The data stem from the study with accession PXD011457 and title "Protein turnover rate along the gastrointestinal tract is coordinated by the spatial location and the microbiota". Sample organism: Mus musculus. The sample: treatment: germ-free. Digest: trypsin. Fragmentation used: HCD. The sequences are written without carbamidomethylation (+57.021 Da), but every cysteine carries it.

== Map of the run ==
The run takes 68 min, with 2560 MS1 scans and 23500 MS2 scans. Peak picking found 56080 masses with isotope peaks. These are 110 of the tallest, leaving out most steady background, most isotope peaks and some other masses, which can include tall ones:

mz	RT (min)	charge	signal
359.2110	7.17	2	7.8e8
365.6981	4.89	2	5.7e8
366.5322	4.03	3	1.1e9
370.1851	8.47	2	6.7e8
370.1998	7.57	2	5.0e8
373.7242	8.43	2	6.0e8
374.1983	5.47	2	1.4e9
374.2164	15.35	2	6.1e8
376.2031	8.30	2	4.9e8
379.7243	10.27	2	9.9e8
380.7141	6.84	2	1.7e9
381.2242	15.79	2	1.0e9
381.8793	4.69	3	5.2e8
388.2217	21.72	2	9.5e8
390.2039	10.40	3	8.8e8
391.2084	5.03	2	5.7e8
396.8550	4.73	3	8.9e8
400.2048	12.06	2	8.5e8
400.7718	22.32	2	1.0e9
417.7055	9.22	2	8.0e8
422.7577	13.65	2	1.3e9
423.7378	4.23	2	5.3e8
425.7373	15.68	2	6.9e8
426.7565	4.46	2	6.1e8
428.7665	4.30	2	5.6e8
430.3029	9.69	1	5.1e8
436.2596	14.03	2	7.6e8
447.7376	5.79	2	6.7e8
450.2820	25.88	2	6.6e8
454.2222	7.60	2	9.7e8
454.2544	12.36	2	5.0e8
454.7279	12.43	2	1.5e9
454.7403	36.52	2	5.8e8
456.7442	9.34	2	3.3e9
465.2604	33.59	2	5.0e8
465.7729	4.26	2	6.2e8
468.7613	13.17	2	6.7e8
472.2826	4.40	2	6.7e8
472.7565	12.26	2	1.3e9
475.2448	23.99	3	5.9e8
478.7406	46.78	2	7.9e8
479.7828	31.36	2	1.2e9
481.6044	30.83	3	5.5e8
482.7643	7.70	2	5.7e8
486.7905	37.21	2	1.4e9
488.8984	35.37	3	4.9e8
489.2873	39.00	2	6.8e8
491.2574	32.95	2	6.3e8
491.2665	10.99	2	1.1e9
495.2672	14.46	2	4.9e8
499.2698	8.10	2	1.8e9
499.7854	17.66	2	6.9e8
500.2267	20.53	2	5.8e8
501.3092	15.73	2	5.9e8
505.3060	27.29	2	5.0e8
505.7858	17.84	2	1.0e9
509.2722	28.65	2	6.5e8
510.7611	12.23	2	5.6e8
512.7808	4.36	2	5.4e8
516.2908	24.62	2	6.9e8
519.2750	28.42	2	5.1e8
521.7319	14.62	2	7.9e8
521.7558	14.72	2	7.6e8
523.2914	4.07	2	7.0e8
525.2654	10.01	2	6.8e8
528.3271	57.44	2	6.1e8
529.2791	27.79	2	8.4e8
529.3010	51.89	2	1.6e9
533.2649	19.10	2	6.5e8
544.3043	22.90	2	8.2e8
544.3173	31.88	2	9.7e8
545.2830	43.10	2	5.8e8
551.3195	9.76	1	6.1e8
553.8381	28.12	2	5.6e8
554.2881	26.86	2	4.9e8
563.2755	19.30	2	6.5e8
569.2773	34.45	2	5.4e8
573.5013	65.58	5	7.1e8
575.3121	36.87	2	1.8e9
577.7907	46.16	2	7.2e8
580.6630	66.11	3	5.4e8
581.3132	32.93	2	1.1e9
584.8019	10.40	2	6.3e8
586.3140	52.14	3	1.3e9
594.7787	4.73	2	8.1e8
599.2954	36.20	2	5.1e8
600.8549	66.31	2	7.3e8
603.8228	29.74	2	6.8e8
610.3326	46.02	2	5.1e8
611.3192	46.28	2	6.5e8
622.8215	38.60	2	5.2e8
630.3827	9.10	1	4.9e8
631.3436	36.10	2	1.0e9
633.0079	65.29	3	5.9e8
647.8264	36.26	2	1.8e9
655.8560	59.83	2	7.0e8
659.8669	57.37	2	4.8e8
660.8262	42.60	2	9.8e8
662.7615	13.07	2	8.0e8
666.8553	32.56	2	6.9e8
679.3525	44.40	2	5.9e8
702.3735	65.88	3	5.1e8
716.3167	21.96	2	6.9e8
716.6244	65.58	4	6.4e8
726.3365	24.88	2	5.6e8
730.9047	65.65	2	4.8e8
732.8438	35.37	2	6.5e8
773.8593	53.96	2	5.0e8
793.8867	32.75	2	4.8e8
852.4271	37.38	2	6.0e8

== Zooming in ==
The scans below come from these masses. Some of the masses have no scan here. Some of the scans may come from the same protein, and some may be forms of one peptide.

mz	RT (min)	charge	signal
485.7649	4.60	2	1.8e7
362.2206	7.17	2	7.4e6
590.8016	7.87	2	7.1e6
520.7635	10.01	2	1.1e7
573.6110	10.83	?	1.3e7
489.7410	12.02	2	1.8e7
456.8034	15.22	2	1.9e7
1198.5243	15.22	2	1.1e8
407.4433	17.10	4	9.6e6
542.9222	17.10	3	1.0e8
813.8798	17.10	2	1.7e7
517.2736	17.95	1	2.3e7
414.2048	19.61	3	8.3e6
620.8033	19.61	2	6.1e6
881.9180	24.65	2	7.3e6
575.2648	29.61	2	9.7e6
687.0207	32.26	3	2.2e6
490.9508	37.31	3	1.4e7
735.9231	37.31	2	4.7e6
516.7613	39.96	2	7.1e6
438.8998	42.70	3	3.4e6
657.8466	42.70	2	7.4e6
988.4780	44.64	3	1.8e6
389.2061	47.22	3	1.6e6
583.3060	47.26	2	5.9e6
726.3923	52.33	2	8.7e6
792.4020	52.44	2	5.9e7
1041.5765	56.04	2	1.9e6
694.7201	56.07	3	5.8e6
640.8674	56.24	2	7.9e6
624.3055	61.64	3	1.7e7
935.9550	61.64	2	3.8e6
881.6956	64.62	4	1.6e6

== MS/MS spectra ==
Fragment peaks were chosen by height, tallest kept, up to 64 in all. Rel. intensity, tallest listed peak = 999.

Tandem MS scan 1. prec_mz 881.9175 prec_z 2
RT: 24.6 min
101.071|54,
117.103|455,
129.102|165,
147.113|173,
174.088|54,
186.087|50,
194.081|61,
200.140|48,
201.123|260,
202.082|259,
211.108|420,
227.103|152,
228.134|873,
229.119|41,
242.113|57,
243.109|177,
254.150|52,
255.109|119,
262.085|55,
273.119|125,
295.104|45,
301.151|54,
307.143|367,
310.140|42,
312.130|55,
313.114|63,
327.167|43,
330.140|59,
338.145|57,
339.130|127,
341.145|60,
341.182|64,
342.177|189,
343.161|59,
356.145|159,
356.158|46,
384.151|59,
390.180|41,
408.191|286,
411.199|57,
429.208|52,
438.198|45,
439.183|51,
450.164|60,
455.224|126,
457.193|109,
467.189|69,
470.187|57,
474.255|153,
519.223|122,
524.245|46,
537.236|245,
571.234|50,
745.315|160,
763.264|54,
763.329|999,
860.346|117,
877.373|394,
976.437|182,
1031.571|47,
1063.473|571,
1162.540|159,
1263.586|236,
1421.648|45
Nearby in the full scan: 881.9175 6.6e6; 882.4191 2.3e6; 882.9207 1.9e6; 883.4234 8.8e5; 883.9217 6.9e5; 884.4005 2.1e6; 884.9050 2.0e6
Labelled peaks:
147.113,y1
307.143,y2
408.191,y3
537.236,y4
763.329,y6
877.373,y7
976.437,y8
1063.473,y9
1162.540,y10
1263.586,y11
1421.648,y13
228.134,b2
342.177,b3
429.208,b4
129.102,y1-H2O
390.180,y3-H2O
519.223,y4-H2O
745.315,y6-H2O
860.346,y7-NH3
211.108,b2-NH3
411.199,b4-H2O
200.140,a2
174.088,int(NS-CO)
201.123,int(TV)
202.082,int(NS)
227.103,int(PE)
243.109,int(QN)
255.109,int(NSA-H2O)
262.085,int(TC)
273.119,int(NSA)
301.151,int(SVN)
312.130,int(QNS-H2O)
330.140,int(QNS)
341.145,int(NPE)
356.145,int(PEE)
457.193,int(PEET)
470.187,int(NPEE)
101.071,immonium Q
Proposed sequence: VQNSATVSVNPEETCK
Probability correct: 99%
Source protein: Mucin 17, cell surface associated (Muc17, E9PWP7)

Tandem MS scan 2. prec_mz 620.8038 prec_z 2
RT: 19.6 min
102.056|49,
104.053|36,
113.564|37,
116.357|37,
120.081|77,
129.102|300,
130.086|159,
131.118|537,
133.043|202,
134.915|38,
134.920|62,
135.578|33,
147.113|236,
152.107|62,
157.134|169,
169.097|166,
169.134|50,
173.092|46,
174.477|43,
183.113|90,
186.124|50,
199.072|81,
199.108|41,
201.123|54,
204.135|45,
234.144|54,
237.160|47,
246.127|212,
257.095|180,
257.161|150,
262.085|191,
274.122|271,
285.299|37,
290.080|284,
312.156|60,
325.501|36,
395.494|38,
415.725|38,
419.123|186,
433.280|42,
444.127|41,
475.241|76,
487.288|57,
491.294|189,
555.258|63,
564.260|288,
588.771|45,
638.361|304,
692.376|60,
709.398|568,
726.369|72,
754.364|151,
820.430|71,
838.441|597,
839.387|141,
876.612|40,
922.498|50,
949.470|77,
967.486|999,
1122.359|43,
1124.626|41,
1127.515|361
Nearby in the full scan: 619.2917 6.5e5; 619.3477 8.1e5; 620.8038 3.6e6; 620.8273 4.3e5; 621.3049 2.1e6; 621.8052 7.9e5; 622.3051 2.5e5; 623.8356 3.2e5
Labelled peaks:
147.113,y1
234.144,y2
491.294,y4
638.361,y5
709.398,y6
838.441,y7
967.486,y8
1127.515,y9
564.260,y9²⁺
274.122,b2
129.102,y1-H2O
130.086,y1-NH3
692.376,y6-NH3
820.430,y7-H2O
949.470,y8-H2O
475.241,y8-H2O²⁺
555.258,y9-H2O²⁺
246.127,a2
262.085,int(CE-CO)
290.080,int(CE)
419.123,int(CEE)
102.056,immonium E
120.081,immonium F
133.043,immonium C(cam)
Proposed sequence: ICEEAFTRSK
Probability correct: 99%
Source protein: 2-oxoglutarate dehydrogenase complex component E1 (Ogdh, Q60597)

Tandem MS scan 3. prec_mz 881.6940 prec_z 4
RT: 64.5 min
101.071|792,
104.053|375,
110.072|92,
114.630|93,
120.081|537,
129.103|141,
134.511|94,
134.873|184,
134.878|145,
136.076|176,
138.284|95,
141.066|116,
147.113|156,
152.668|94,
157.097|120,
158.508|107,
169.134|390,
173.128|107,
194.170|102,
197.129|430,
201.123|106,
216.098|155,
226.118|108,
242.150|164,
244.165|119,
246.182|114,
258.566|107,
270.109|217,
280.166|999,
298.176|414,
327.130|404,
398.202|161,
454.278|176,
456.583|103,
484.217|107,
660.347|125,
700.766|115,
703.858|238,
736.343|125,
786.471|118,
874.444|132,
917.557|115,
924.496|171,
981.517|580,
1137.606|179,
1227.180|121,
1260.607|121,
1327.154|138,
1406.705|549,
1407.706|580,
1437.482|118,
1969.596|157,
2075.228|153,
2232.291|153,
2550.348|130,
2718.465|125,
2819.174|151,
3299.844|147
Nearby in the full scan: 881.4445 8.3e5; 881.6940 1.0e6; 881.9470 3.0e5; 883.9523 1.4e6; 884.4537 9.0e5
Labelled peaks: none
Proposed sequence: unknown

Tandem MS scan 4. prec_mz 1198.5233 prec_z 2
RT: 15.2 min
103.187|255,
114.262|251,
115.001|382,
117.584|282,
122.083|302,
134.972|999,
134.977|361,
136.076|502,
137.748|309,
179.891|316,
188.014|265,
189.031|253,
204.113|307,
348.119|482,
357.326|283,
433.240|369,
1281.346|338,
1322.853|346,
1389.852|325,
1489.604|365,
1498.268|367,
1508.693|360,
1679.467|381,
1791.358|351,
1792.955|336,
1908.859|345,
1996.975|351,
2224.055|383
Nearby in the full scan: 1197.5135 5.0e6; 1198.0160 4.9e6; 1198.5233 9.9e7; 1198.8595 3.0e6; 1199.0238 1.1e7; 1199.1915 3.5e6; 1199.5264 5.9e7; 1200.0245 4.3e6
Labelled peaks: none
Proposed sequence: no confident match

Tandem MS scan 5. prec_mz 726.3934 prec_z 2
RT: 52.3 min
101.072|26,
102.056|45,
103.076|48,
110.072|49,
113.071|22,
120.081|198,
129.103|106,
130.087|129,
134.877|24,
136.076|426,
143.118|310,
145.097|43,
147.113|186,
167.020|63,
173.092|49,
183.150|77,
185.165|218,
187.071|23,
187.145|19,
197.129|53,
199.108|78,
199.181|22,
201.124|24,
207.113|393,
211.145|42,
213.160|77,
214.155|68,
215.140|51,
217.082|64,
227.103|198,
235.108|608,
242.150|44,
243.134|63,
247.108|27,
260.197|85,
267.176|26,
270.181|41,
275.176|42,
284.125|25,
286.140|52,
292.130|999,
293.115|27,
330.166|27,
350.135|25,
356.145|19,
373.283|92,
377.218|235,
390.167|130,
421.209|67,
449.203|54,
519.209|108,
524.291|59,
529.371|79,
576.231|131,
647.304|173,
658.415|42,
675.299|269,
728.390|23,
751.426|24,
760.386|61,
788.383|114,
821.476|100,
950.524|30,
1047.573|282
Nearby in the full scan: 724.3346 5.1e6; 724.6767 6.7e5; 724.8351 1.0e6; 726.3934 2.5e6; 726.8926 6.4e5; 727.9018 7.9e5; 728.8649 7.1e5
Labelled peaks:
147.113,y1
260.197,y2
373.283,y3
529.371,y5
658.415,y6
821.476,y7
950.524,y8
1047.573,y9
524.291,y9²⁺
235.108,b2
292.130,b3
129.103,y1-H2O
130.087,y1-NH3
207.113,a2
183.150,int(IP-CO)
185.165,int(VI-CO)
187.071,int(EG)
199.108,int(PE-CO)
211.145,int(IP)
213.160,int(VI)
227.103,int(PE)
242.150,int(AGI)
270.181,int(GVI)
286.140,int(EGV)
293.115,int(EY)
350.135,int(YEG)
390.167,int(PEY)
449.203,int(YEGV)
519.209,int(PEYE)
576.231,int(PEYEG)
675.299,int(PEYEGV)
102.056,immonium E
136.076,immonium Y
Proposed sequence: YAGIPEYEGVIIK
Probability correct: 99%
Source protein: Mucin 17, cell surface associated (Muc17, E9PWP7)

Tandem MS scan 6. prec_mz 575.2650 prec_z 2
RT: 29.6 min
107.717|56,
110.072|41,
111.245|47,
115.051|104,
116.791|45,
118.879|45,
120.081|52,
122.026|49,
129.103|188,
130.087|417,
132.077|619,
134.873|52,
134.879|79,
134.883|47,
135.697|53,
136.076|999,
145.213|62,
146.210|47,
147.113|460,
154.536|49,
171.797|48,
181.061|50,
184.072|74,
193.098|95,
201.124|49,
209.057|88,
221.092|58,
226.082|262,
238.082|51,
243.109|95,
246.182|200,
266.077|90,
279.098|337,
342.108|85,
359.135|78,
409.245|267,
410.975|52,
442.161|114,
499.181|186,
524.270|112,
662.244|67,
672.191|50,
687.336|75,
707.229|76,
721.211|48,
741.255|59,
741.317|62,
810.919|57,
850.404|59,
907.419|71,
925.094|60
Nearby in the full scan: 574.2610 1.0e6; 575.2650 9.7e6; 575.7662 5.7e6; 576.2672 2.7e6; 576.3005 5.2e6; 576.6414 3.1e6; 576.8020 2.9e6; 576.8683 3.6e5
Labelled peaks:
147.113,y1
246.182,y2
409.245,y3
524.270,y4
687.336,y5
850.404,y6
907.419,y7
243.109,b2
129.103,y1-H2O
130.087,y1-NH3
226.082,b2-NH3
193.098,int(GY-CO)
221.092,int(GY)
279.098,int(YD)
442.161,int(YYD)
499.181,int(GYYD)
136.076,immonium Y
Proposed sequence: NQGYYDYVK
Probability correct: 99%
Source protein: 2-oxoglutarate dehydrogenase complex component E1 (Ogdh, Q60597)

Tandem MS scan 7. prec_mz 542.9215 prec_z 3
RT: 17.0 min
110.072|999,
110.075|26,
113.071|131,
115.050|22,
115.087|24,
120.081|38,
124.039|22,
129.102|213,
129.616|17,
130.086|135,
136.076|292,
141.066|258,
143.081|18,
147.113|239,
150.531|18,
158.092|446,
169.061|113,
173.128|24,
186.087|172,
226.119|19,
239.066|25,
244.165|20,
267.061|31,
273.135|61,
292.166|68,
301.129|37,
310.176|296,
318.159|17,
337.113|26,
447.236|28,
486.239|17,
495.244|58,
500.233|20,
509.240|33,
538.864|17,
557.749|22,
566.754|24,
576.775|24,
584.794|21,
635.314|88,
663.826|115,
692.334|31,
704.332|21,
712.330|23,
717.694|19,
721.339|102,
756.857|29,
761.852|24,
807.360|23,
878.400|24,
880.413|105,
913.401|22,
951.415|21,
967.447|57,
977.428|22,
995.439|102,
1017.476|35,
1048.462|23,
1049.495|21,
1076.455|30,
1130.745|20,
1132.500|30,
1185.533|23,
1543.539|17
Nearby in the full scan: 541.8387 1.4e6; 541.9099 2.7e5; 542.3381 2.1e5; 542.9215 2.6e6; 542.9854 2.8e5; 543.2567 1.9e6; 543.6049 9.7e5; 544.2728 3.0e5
Labelled peaks:
147.113,y1
310.176,y2
447.236,y3
635.314,y5
318.159,y5²⁺
913.401,y7
584.794,y9²⁺
663.826,y11²⁺
721.339,y12²⁺
756.857,y13²⁺
186.087,b2
129.102,y1-H2O
130.086,y1-NH3
292.166,y2-H2O
712.330,y12-H2O²⁺
169.061,b2-NH3
158.092,a2
273.135,int(HY-CO)
301.129,int(HY)
110.072,immonium H
136.076,immonium Y
Proposed sequence: NADGTVRYDSTHYK
Probability correct: 99%
Source protein: Aldo-keto reductase family 1 member A1 (Akr1a1, Q9JII6)

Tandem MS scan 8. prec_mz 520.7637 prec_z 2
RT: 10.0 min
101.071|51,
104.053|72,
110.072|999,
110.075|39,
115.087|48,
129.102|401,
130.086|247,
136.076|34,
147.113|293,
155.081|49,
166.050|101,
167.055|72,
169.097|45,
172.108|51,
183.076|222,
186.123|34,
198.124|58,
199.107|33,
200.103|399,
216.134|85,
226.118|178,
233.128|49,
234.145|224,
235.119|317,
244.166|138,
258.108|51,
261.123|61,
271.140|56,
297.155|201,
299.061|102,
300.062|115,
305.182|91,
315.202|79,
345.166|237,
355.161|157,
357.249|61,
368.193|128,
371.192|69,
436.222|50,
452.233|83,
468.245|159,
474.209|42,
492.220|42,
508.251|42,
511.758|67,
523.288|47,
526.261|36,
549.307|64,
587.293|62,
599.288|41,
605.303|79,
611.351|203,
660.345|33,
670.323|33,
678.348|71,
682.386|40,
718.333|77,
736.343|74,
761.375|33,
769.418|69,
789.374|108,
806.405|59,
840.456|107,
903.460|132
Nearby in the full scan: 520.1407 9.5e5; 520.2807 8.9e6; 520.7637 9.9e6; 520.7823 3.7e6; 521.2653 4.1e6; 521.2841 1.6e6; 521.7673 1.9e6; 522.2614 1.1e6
Labelled peaks:
147.113,y1
234.145,y2
305.182,y3
436.222,y4
549.307,y5
678.348,y6
806.405,y7
903.460,y8
452.233,y8²⁺
235.119,b2
492.220,b4
605.303,b5
736.343,b6
129.102,y1-H2O
130.086,y1-NH3
216.134,y2-H2O
345.166,b3-H2O
474.209,b4-H2O
587.293,b5-H2O
718.333,b6-H2O
789.374,b7-H2O
511.758,precursor-H2O²⁺
198.124,int(PQ-CO)
226.118,int(PQ)
258.108,int(QE)
355.161,int(PQE)
371.192,int(QEL)
468.245,int(PQEL)
599.288,int(PQELM)
670.323,int(PQELMA)
101.071,immonium Q
104.053,immonium M
110.072,immonium H
Proposed sequence: HPQELMASK
Probability correct: 99%
Source protein: Pyrethroid hydrolase Ces2e (Ces2e, Q8BK48)
Further peaks fit a co-eluting peptide: AQASAPAQAPK (2+), giving b2 200.103, y2 244.166, b3 271.140, y3 315.202, b6 526.261, y6 611.351, y7 682.386, y8 769.418, y9 840.456

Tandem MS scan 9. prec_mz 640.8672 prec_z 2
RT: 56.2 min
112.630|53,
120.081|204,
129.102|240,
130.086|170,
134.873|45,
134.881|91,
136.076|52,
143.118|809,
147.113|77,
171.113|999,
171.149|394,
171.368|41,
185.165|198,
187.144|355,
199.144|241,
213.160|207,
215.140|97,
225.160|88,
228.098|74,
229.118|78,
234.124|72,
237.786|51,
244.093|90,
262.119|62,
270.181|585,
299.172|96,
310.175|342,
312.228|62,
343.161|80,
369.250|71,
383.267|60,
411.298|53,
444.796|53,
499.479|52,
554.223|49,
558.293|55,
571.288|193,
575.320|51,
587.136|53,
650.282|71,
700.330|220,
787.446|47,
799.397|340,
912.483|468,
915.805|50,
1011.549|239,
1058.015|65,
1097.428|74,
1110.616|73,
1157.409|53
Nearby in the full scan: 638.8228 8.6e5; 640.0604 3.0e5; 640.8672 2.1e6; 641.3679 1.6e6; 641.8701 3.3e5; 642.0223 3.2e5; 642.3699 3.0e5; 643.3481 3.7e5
Labelled peaks:
147.113,y1
310.175,y2
571.288,y4
700.330,y5
799.397,y6
912.483,y7
1011.549,y8
1110.616,y9
171.113,b2
270.181,b3
369.250,b4
129.102,y1-H2O
130.086,y1-NH3
143.118,a2
171.149,int(VV-CO)
185.165,int(VL-CO)
199.144,int(VV)
213.160,int(VL)
229.118,int(VE)
234.124,int(NF-CO)
244.093,int(EN)
262.119,int(NF)
312.228,int(VVL)
343.161,int(VEN)
411.298,int(VVVL)
554.223,int(ENFY)
120.081,immonium F
136.076,immonium Y
Proposed sequence: AVVVLVENFYK
Probability correct: 99%
Source protein: Protein S100-A16 (S100a16, Q9D708)

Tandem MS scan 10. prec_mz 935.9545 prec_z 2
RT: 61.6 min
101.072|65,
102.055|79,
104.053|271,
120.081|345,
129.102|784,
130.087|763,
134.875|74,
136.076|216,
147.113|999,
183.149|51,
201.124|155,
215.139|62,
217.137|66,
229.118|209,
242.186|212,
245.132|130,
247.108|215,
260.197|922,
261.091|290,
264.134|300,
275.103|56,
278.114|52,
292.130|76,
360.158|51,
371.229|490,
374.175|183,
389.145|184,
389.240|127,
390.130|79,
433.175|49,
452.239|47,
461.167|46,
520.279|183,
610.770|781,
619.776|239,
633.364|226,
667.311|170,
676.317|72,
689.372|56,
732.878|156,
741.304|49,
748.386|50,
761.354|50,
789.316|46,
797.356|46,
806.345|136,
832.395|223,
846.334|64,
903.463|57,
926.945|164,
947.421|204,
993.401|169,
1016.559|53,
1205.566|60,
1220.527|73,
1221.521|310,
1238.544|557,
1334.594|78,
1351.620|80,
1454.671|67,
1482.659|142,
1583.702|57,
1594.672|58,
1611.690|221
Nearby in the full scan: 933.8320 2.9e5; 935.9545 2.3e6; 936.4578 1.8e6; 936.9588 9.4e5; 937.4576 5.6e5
Labelled peaks:
147.113,y1
260.197,y2
389.240,y3
520.279,y4
633.364,y5
748.386,y6
732.878,y13²⁺
292.130,b2
806.345,b7
1238.544,b11
619.776,b11²⁺
1351.620,b12
676.317,b12²⁺
1482.659,b13
129.102,y1-H2O
130.087,y1-NH3
242.186,y2-H2O
371.229,y3-H2O
275.103,b2-NH3
389.145,b3-H2O
390.130,b3-NH3
461.167,b4-NH3
789.316,b7-NH3
846.334,b8-NH3
993.401,b9-NH3
1220.527,b11-H2O
1221.521,b11-NH3
610.770,b11-H2O²⁺
1334.594,b12-NH3
667.311,b12-H2O²⁺
1594.672,b14-NH3
797.356,b14-H2O²⁺
101.072,a1
264.134,a2
1454.671,a13
926.945,precursor-H2O²⁺
201.124,int(ID-CO)
217.137,int(LM-CO)
229.118,int(ID)
245.132,int(LM)
261.091,int(ME)
360.158,int(DLM)
374.175,int(LME)
102.055,immonium E
104.053,immonium M
120.081,immonium F
136.076,immonium Y
Proposed sequence: QYDAGRDGFIDLMELK
Probability correct: 99%
Source protein: EF-hand domain-containing protein D2 (Efhd2, Q9D8Y0)

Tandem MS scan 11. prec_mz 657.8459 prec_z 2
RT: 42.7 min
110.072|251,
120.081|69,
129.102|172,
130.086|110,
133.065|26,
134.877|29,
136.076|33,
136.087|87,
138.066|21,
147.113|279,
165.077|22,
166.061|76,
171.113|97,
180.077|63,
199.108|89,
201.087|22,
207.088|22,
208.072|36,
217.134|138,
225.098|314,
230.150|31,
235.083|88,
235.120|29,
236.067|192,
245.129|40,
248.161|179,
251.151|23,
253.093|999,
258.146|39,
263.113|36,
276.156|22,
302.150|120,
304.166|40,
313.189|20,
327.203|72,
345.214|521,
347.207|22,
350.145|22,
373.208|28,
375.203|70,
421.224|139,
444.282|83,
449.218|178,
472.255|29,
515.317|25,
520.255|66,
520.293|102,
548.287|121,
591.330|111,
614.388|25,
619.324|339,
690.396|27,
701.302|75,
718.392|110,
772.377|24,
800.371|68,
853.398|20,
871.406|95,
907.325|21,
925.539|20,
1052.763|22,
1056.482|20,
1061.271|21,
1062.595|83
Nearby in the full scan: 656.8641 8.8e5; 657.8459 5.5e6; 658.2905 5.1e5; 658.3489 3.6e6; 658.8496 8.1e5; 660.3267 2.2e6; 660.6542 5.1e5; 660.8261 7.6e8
Labelled peaks:
147.113,y1
248.161,y2
345.214,y3
444.282,y4
515.317,y5
614.388,y6
1062.595,y10
253.093,b2
350.145,b3
701.302,b6
800.371,b7
871.406,b8
129.102,y1-H2O
130.086,y1-NH3
230.150,y2-H2O
327.203,y3-H2O
591.330,y11-H2O²⁺
235.083,b2-H2O
853.398,b8-H2O
225.098,a2
772.377,a7
171.113,int(VA)
199.108,int(PT)
217.134,int(PF-CO)
235.120,int(HP)
245.129,int(PF)
302.150,int(PFG)
304.166,int(GFV)
375.203,int(GFVA)
449.218,int(PFGF)
548.287,int(PFGFV)
619.324,int(PFGFVA)
110.072,immonium H
120.081,immonium F
Proposed sequence: DHPFGFVAVPTK
Probability correct: 99%
Source protein: SUMO-conjugating enzyme UBC9 (Ube2i, P63280)

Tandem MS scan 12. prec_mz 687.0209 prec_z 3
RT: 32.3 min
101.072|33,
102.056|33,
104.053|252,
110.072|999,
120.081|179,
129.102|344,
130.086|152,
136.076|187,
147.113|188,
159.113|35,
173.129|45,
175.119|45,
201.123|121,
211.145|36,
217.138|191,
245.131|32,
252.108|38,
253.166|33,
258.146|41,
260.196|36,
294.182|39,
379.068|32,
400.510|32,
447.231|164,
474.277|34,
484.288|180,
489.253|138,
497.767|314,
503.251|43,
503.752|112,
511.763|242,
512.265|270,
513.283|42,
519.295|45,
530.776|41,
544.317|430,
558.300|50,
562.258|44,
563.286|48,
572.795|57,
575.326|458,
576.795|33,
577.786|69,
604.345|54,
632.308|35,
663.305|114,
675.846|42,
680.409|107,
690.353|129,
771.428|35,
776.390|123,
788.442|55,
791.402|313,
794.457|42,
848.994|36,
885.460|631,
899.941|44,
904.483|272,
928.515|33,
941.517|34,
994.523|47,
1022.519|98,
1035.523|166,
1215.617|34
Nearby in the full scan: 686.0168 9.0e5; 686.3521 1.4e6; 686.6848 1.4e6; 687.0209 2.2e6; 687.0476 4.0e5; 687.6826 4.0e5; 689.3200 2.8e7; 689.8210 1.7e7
Labelled peaks:
147.113,y1
474.277,y4
575.326,y5
690.353,y6
791.402,y7
904.483,y8
1035.523,y9
245.131,b2
885.460,b7
1022.519,b8
511.763,b8²⁺
129.102,y1-H2O
130.086,y1-NH3
558.300,y5-NH3
577.786,y10-H2O²⁺
512.265,b4-NH3
503.251,b8-NH3²⁺
217.138,a2
994.523,a8
252.108,int(NH)
101.072,immonium Q
102.056,immonium E
104.053,immonium M
110.072,immonium H
503.752,b8-NH3²⁺ iso1
Proposed sequence: MLQRELNHMLTDTGNRK selected as M+2
Probability correct: 99%
Source protein: Protein S100-A16 (S100a16, Q9D708)

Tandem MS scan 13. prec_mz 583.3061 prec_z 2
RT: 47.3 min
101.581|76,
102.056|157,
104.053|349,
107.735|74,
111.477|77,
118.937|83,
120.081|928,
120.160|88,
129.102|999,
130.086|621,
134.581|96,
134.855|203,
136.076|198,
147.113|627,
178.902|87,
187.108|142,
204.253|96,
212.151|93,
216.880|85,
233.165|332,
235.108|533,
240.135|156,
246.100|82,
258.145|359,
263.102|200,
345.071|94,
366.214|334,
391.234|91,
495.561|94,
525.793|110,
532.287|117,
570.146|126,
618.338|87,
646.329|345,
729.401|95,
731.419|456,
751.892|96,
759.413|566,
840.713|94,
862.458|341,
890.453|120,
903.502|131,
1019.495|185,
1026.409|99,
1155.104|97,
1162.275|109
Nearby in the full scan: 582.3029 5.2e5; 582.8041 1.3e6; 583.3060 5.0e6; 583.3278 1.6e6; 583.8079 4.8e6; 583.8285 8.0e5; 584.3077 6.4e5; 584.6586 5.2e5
Labelled peaks:
147.113,y1
903.502,y7
525.793,y8²⁺
263.102,b2
532.287,b4
646.329,b5
759.413,b6
890.453,b7
1019.495,b8
129.102,y1-H2O
130.086,y1-NH3
258.145,y2-H2O
235.108,a2
618.338,a5
731.419,a6
862.458,a7
102.056,immonium E
104.053,immonium M
120.081,immonium F
Proposed sequence: DFIRNLMEK
Probability correct: 99%
Source protein: Calcium/calmodulin-dependent protein kinase type 1D (Camk1d, Q8BW96)

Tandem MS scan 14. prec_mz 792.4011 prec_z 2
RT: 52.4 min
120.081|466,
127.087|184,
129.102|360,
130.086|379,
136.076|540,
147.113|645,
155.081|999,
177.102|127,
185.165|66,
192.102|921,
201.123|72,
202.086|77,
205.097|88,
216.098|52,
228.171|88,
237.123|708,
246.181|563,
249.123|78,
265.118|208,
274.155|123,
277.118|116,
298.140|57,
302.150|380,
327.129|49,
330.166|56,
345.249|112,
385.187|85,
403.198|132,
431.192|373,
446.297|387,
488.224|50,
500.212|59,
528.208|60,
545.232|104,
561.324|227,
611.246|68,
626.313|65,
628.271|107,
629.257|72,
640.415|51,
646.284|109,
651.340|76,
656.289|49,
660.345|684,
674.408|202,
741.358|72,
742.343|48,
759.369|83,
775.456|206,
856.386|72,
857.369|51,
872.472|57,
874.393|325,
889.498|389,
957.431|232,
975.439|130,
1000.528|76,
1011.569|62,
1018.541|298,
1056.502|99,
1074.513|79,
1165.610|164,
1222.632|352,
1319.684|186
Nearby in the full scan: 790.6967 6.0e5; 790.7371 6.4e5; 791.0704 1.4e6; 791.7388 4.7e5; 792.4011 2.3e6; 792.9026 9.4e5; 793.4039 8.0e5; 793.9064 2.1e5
Labelled peaks:
147.113,y1
246.181,y2
345.249,y3
446.297,y4
561.324,y5
674.408,y6
775.456,y7
889.498,y8
1018.541,y9
1165.610,y10
1222.632,y11
1319.684,y12
660.345,y12²⁺
265.118,b2
129.102,y1-H2O
130.086,y1-NH3
228.171,y2-H2O
872.472,y8-NH3
1000.528,y9-H2O
651.340,y12-H2O²⁺
237.123,a2
127.087,int(PG-CO)
155.081,int(PG)
177.102,int(GF-CO)
201.123,int(TV)
205.097,int(GF)
216.098,int(NT)
249.123,int(FE-CO)
277.118,int(FE)
302.150,int(PGF)
330.166,int(TLD)
403.198,int(TPGF)
431.192,int(PGFE)
545.232,int(PGFEN)
646.284,int(PGFENT)
120.081,immonium F
136.076,immonium Y
Proposed sequence: YTPGFENTLDTVVK
Probability correct: 99%
Source protein: Mucin 17, cell surface associated (Muc17, E9PWP7)

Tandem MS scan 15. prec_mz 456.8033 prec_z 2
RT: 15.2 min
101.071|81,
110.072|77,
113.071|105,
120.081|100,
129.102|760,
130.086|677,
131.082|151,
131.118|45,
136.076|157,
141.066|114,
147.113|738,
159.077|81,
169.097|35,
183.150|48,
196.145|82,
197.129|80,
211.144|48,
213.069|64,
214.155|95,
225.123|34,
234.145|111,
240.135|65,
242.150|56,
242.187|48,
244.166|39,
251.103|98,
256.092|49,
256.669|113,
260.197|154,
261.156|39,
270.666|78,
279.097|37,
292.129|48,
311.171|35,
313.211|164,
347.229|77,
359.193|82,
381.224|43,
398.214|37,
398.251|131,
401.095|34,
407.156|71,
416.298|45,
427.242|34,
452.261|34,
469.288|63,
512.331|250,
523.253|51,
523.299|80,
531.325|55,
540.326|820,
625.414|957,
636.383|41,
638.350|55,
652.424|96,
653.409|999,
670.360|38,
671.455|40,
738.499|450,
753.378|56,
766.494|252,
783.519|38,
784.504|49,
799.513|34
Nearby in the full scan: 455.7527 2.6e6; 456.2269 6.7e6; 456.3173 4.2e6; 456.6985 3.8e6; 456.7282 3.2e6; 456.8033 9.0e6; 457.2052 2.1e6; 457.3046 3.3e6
Labelled peaks:
147.113,y1
260.197,y2
671.455,y6
799.513,y7
242.150,b2
398.251,b3
469.288,b4
540.326,b5
270.666,b5²⁺
653.409,b6
766.494,b7
129.102,y1-H2O
130.086,y1-NH3
242.187,y2-H2O
225.123,b2-NH3
381.224,b3-NH3
452.261,b4-NH3
523.299,b5-NH3
636.383,b6-NH3
214.155,a2
512.331,a5
625.414,a6
738.499,a7
427.242,int(QRAA)
101.071,immonium Q
Proposed sequence: LQRAAILK
Probability correct: 99%
Source protein: Large ribosomal subunit protein eL14 (Rpl14, Q9CR57)

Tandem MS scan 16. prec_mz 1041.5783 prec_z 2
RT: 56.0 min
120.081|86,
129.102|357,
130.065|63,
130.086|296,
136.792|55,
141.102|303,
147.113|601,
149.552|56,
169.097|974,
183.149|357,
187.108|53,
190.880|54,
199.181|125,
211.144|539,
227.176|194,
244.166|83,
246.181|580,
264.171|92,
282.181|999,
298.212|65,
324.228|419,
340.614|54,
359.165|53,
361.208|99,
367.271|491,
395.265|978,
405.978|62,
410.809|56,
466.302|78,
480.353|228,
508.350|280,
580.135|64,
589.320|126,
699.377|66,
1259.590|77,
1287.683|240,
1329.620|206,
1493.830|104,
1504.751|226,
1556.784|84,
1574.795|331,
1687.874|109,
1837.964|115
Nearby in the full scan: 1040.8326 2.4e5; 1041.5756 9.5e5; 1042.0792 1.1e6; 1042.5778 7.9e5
Labelled peaks:
147.113,y1
246.181,y2
361.208,y3
589.320,y5
1287.683,y12
1574.795,y15
1687.874,y16
169.097,b2
282.181,b3
395.265,b4
508.350,b5
1493.830,b15
129.102,y1-H2O
130.086,y1-NH3
1556.784,y15-H2O
264.171,b3-H2O
141.102,a2
367.271,a4
480.353,a5
183.149,int(PI-CO)
199.181,int(IL-CO)
211.144,int(PI)
227.176,int(IL)
298.212,int(LIA)
324.228,int(PIL)
Proposed sequence: APILIATDVASRGLDVEDVK
Probability correct: 90%
Source protein: Probable ATP-dependent RNA helicase DDX5 (Ddx5, Q61656) (or a close relative)

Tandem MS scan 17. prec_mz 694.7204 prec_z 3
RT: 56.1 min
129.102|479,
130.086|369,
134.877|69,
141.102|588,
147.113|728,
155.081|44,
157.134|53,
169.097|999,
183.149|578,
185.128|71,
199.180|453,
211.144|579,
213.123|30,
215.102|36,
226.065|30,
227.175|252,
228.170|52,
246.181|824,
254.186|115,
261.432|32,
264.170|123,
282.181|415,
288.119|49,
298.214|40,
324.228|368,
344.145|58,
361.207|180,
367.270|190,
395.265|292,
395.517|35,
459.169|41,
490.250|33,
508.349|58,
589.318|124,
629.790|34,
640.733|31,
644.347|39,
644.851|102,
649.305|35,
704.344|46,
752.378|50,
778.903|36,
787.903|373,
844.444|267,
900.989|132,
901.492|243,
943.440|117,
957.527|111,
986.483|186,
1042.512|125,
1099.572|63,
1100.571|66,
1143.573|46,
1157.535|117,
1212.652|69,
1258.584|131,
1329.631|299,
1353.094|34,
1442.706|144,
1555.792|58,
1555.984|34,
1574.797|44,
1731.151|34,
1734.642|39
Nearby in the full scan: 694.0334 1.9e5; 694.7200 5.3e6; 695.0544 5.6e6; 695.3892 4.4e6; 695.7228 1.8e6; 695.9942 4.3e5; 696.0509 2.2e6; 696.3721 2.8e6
The same neutral mass as scan 16, in a different charge state and at about the same time. Recurring here: that scan's b3, b4, b5, y1, y2, y3, y5 and y15.
Labelled peaks:
147.113,y1
246.181,y2
361.207,y3
490.250,y4
589.318,y5
704.344,y6
644.347,y12²⁺
752.378,y14²⁺
1574.797,y15
787.903,y15²⁺
844.444,y16²⁺
900.989,y17²⁺
957.527,y18²⁺
169.097,b2
282.181,b3
395.265,b4
508.349,b5
129.102,y1-H2O
130.086,y1-NH3
228.170,y2-H2O
1099.572,y10-H2O
778.903,y15-H2O²⁺
264.170,b3-H2O
141.102,a2
254.186,a3
367.270,a4
157.134,int(IA-CO)
183.149,int(PI-CO)
185.128,int(IA)
199.180,int(IL-CO)
211.144,int(PI)
215.102,int(DV)
227.175,int(IL)
288.119,int(ATD)
298.214,int(LIA)
324.228,int(PIL)
344.145,int(DVE)
459.169,int(DVED)
901.492,y17²⁺ iso1
1100.571,y10-H2O iso1
Proposed sequence: APILIATDVASRGLDVEDVK
Probability correct: 99%
Source protein: Probable ATP-dependent RNA helicase DDX5 (Ddx5, Q61656) (or a close relative)

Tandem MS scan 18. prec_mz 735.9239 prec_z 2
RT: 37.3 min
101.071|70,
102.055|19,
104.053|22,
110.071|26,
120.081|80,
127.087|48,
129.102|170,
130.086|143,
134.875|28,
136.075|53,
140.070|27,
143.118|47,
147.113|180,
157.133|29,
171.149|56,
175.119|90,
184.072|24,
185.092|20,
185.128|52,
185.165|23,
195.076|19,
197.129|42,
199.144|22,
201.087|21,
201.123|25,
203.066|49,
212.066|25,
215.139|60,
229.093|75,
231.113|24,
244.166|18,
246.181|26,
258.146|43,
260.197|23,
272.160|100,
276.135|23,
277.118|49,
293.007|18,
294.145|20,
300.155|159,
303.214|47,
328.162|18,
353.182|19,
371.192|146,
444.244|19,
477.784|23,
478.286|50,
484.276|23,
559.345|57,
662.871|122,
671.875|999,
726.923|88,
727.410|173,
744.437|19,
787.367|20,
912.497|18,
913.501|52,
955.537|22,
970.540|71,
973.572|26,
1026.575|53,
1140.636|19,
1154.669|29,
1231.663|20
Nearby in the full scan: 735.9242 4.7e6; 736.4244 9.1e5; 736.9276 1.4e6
Labelled peaks:
147.113,y1
303.214,y2
744.437,y6
300.155,b3
371.192,b4
484.276,b5
727.410,b7
662.871,b12²⁺
129.102,y1-H2O
130.086,y1-NH3
970.540,y8-NH3
1154.669,y10-NH3
353.182,b4-H2O
102.055,a1
272.160,a3
726.923,precursor-H2O²⁺
101.071,immonium Q
Proposed sequence: [+42.0106]-SGIALSRLAQERK
Probability correct: 99%
Source protein: SUMO-conjugating enzyme UBC9 (Ube2i, P63280)

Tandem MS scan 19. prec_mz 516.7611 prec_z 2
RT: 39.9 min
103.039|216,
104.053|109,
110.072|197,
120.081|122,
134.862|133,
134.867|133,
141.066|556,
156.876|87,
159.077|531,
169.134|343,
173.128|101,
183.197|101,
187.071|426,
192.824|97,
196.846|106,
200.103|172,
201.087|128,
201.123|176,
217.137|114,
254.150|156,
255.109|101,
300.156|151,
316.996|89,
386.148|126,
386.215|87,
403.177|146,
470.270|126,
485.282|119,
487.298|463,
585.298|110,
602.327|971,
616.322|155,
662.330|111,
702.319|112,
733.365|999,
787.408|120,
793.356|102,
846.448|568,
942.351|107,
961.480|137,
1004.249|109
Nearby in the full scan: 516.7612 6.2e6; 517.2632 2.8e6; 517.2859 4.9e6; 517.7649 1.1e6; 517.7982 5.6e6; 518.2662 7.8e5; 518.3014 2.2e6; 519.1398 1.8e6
Labelled peaks:
487.298,y4
602.327,y5
733.365,y6
846.448,y7
961.480,y8
187.071,b2
300.156,b3
702.319,b6
200.103,y2-H2O
201.087,y2-NH3
470.270,y4-NH3
585.298,y5-NH3
159.077,a2
403.177,int(MDR)
104.053,immonium M
Proposed sequence: ADLMDRLQA
Probability correct: 99%
Source protein: Heterogeneous nuclear ribonucleoprotein U (Hnrnpu, Q8VEK3)

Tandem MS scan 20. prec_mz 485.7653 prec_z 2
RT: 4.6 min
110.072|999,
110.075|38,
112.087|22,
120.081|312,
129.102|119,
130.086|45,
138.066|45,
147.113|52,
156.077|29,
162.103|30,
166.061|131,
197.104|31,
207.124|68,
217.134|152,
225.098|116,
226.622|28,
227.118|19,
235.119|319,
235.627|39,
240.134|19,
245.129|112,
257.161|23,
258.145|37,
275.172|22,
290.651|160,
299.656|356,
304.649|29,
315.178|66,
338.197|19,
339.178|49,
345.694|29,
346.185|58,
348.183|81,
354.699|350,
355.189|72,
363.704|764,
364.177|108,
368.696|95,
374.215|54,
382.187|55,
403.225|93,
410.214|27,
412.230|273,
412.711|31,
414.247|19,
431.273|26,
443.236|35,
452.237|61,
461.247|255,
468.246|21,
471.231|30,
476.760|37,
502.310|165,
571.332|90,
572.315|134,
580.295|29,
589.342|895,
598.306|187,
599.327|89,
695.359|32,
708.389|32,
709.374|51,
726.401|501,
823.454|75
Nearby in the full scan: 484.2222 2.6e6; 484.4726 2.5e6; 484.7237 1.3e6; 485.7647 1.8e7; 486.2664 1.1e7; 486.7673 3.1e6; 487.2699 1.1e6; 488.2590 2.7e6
Labelled peaks:
147.113,y1
275.172,y2
431.273,y3
502.310,y4
589.342,y5
726.401,y6
363.704,y6²⁺
823.454,y7
412.230,y7²⁺
245.129,b2
382.187,b3
412.711,b7²⁺
129.102,y1-H2O
130.086,y1-NH3
257.161,y2-H2O
258.145,y2-NH3
414.247,y3-NH3
571.332,y5-H2O
572.315,y5-NH3
708.389,y6-H2O
709.374,y6-NH3
354.699,y6-H2O²⁺
355.189,y6-NH3²⁺
403.225,y7-H2O²⁺
227.118,b2-H2O
364.177,b3-H2O
217.134,a2
476.760,precursor-H2O²⁺
197.104,int(HS-CO)
207.124,int(PH-CO)
225.098,int(HS)
235.119,int(PH)
315.178,int(SAR)
443.236,int(SARQ)
452.237,int(HSAR)
110.072,immonium H
112.087,immonium R-NH3
120.081,immonium F
Proposed sequence: FPHSARQK
Probability correct: 99%
Source protein: Large ribosomal subunit protein eL14 (Rpl14, Q9CR57)

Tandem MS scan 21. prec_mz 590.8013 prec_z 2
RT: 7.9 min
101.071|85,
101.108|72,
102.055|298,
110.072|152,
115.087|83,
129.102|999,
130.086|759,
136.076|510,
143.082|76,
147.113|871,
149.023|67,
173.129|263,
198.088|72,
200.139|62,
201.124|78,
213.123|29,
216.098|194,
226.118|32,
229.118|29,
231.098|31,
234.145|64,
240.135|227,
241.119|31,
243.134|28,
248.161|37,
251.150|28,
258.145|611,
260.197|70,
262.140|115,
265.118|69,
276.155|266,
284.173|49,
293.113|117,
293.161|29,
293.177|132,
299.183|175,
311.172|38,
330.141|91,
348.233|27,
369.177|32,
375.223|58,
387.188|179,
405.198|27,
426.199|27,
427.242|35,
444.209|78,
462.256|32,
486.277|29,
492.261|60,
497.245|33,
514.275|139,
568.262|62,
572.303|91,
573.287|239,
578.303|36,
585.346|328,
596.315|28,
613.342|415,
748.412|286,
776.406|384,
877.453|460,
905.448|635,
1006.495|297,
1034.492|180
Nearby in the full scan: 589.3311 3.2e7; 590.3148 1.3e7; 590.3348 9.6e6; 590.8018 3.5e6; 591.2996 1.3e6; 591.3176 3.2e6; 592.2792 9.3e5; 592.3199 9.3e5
Labelled peaks:
147.113,y1
276.155,y2
405.198,y3
568.262,y4
143.082,b2
299.183,b3
427.242,b4
514.275,b5
613.342,b6
776.406,b7
905.448,b8
1034.492,b9
129.102,y1-H2O
130.086,y1-NH3
258.145,y2-H2O
387.188,y3-H2O
497.245,b5-NH3
596.315,b6-NH3
115.087,a2
486.277,a5
585.346,a6
748.412,a7
877.453,a8
1006.495,a9
198.088,int(QS-H2O)
216.098,int(QS)
265.118,int(YE-CO)
293.113,int(YE)
101.071,immonium Q
101.108,immonium K
102.055,immonium E
136.076,immonium Y
Proposed sequence: AARQSVYEEK
Probability correct: 99%
Source protein: Eukaryotic translation initiation factor 3 subunit A (Eif3a, P23116)

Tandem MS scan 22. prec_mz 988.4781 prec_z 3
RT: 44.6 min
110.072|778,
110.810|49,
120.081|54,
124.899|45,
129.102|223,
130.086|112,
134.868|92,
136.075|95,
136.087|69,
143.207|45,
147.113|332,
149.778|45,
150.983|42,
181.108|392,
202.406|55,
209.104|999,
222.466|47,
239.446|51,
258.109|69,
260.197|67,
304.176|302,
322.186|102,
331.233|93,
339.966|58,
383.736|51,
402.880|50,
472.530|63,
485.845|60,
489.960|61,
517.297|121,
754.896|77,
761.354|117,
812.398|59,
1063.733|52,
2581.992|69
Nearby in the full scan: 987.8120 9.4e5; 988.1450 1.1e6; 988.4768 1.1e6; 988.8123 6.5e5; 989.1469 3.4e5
Labelled peaks:
147.113,y1
260.197,y2
331.233,y3
517.297,y5
209.104,b2
322.186,b3
129.102,y1-H2O
130.086,y1-NH3
304.176,b3-H2O
761.354,b14-H2O²⁺
181.108,a2
258.109,int(GEA)
110.072,immonium H
136.075,immonium Y
Proposed sequence: HALSAGYRHIDCASVYGNETEIGEALK selected as M+2
Probability correct: 60%
Other possibilities: anything else (40%)
Source protein: Aldo-keto reductase family 1 member A1 (Akr1a1, Q9JII6), if the peptide is right

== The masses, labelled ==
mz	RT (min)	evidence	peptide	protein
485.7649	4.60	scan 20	FPHSARQK	Rpl14
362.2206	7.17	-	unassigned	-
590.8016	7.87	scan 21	AARQSVYEEK	Eif3a
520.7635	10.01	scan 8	HPQELMASK	Ces2e
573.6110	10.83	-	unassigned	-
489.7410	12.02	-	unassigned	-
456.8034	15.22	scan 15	LQRAAILK	Rpl14
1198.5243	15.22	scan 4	unassigned	-
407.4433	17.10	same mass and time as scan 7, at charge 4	NADGTVRYDSTHYK	Akr1a1
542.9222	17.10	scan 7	NADGTVRYDSTHYK	Akr1a1
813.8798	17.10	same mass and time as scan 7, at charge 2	NADGTVRYDSTHYK	Akr1a1
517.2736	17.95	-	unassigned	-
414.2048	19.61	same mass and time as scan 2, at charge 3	ICEEAFTRSK	Ogdh
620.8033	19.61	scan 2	ICEEAFTRSK	Ogdh
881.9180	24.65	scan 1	VQNSATVSVNPEETCK	Muc17
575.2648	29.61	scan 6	NQGYYDYVK	Ogdh
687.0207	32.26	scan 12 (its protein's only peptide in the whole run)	MLQRELNHMLTDTGNRK selected as M+2	S100a16 (rests on one peptide)
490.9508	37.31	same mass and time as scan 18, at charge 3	[+42.0106]-SGIALSRLAQERK	Ube2i
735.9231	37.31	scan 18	[+42.0106]-SGIALSRLAQERK	Ube2i
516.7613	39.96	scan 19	ADLMDRLQA	Hnrnpu
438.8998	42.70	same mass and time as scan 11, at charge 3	DHPFGFVAVPTK	Ube2i
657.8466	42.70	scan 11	DHPFGFVAVPTK	Ube2i
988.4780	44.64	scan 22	HALSAGYRHIDCASVYGNETEIGEALK selected as M+2 (uncertain)	Akr1a1, if the peptide is right
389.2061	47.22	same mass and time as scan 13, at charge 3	DFIRNLMEK	Camk1d
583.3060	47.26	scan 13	DFIRNLMEK	Camk1d
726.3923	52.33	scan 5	YAGIPEYEGVIIK	Muc17
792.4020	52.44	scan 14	YTPGFENTLDTVVK	Muc17
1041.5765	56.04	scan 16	APILIATDVASRGLDVEDVK	Ddx5 (or a close relative)
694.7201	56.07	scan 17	APILIATDVASRGLDVEDVK	Ddx5 (or a close relative)
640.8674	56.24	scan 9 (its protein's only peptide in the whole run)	AVVVLVENFYK	S100a16 (rests on one peptide)
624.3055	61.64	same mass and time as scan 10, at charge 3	QYDAGRDGFIDLMELK	Efhd2
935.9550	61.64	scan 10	QYDAGRDGFIDLMELK	Efhd2
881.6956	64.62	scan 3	unassigned	-

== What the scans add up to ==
- Scans 1, 5 and 14: 3 peptides of Mucin 17, cell surface associated (Muc17, E9PWP7). These scans cover residues 4229-4241, 4260-4273 and 4307-4322 of its 4499 residues.
- Scans 2 and 6: 2 peptides of 2-oxoglutarate dehydrogenase complex component E1 (Ogdh, Q60597). These scans cover residues 565-574 and 962-970 of its 1023 residues.
- Scans 9 and 12: 2 peptides of Protein S100-A16 (S100a16, Q9D708). These scans cover residues 11-21 and 41-57 of its 124 residues.
- Scans 11 and 18: 2 peptides of SUMO-conjugating enzyme UBC9 (Ube2i, P63280). These scans cover residues 2-14 and 19-30 of its 158 residues.
- Scans 15 and 20: 2 peptides of Large ribosomal subunit protein eL14 (Rpl14, Q9CR57). These scans cover residues 64-71 and 130-137 of its 217 residues.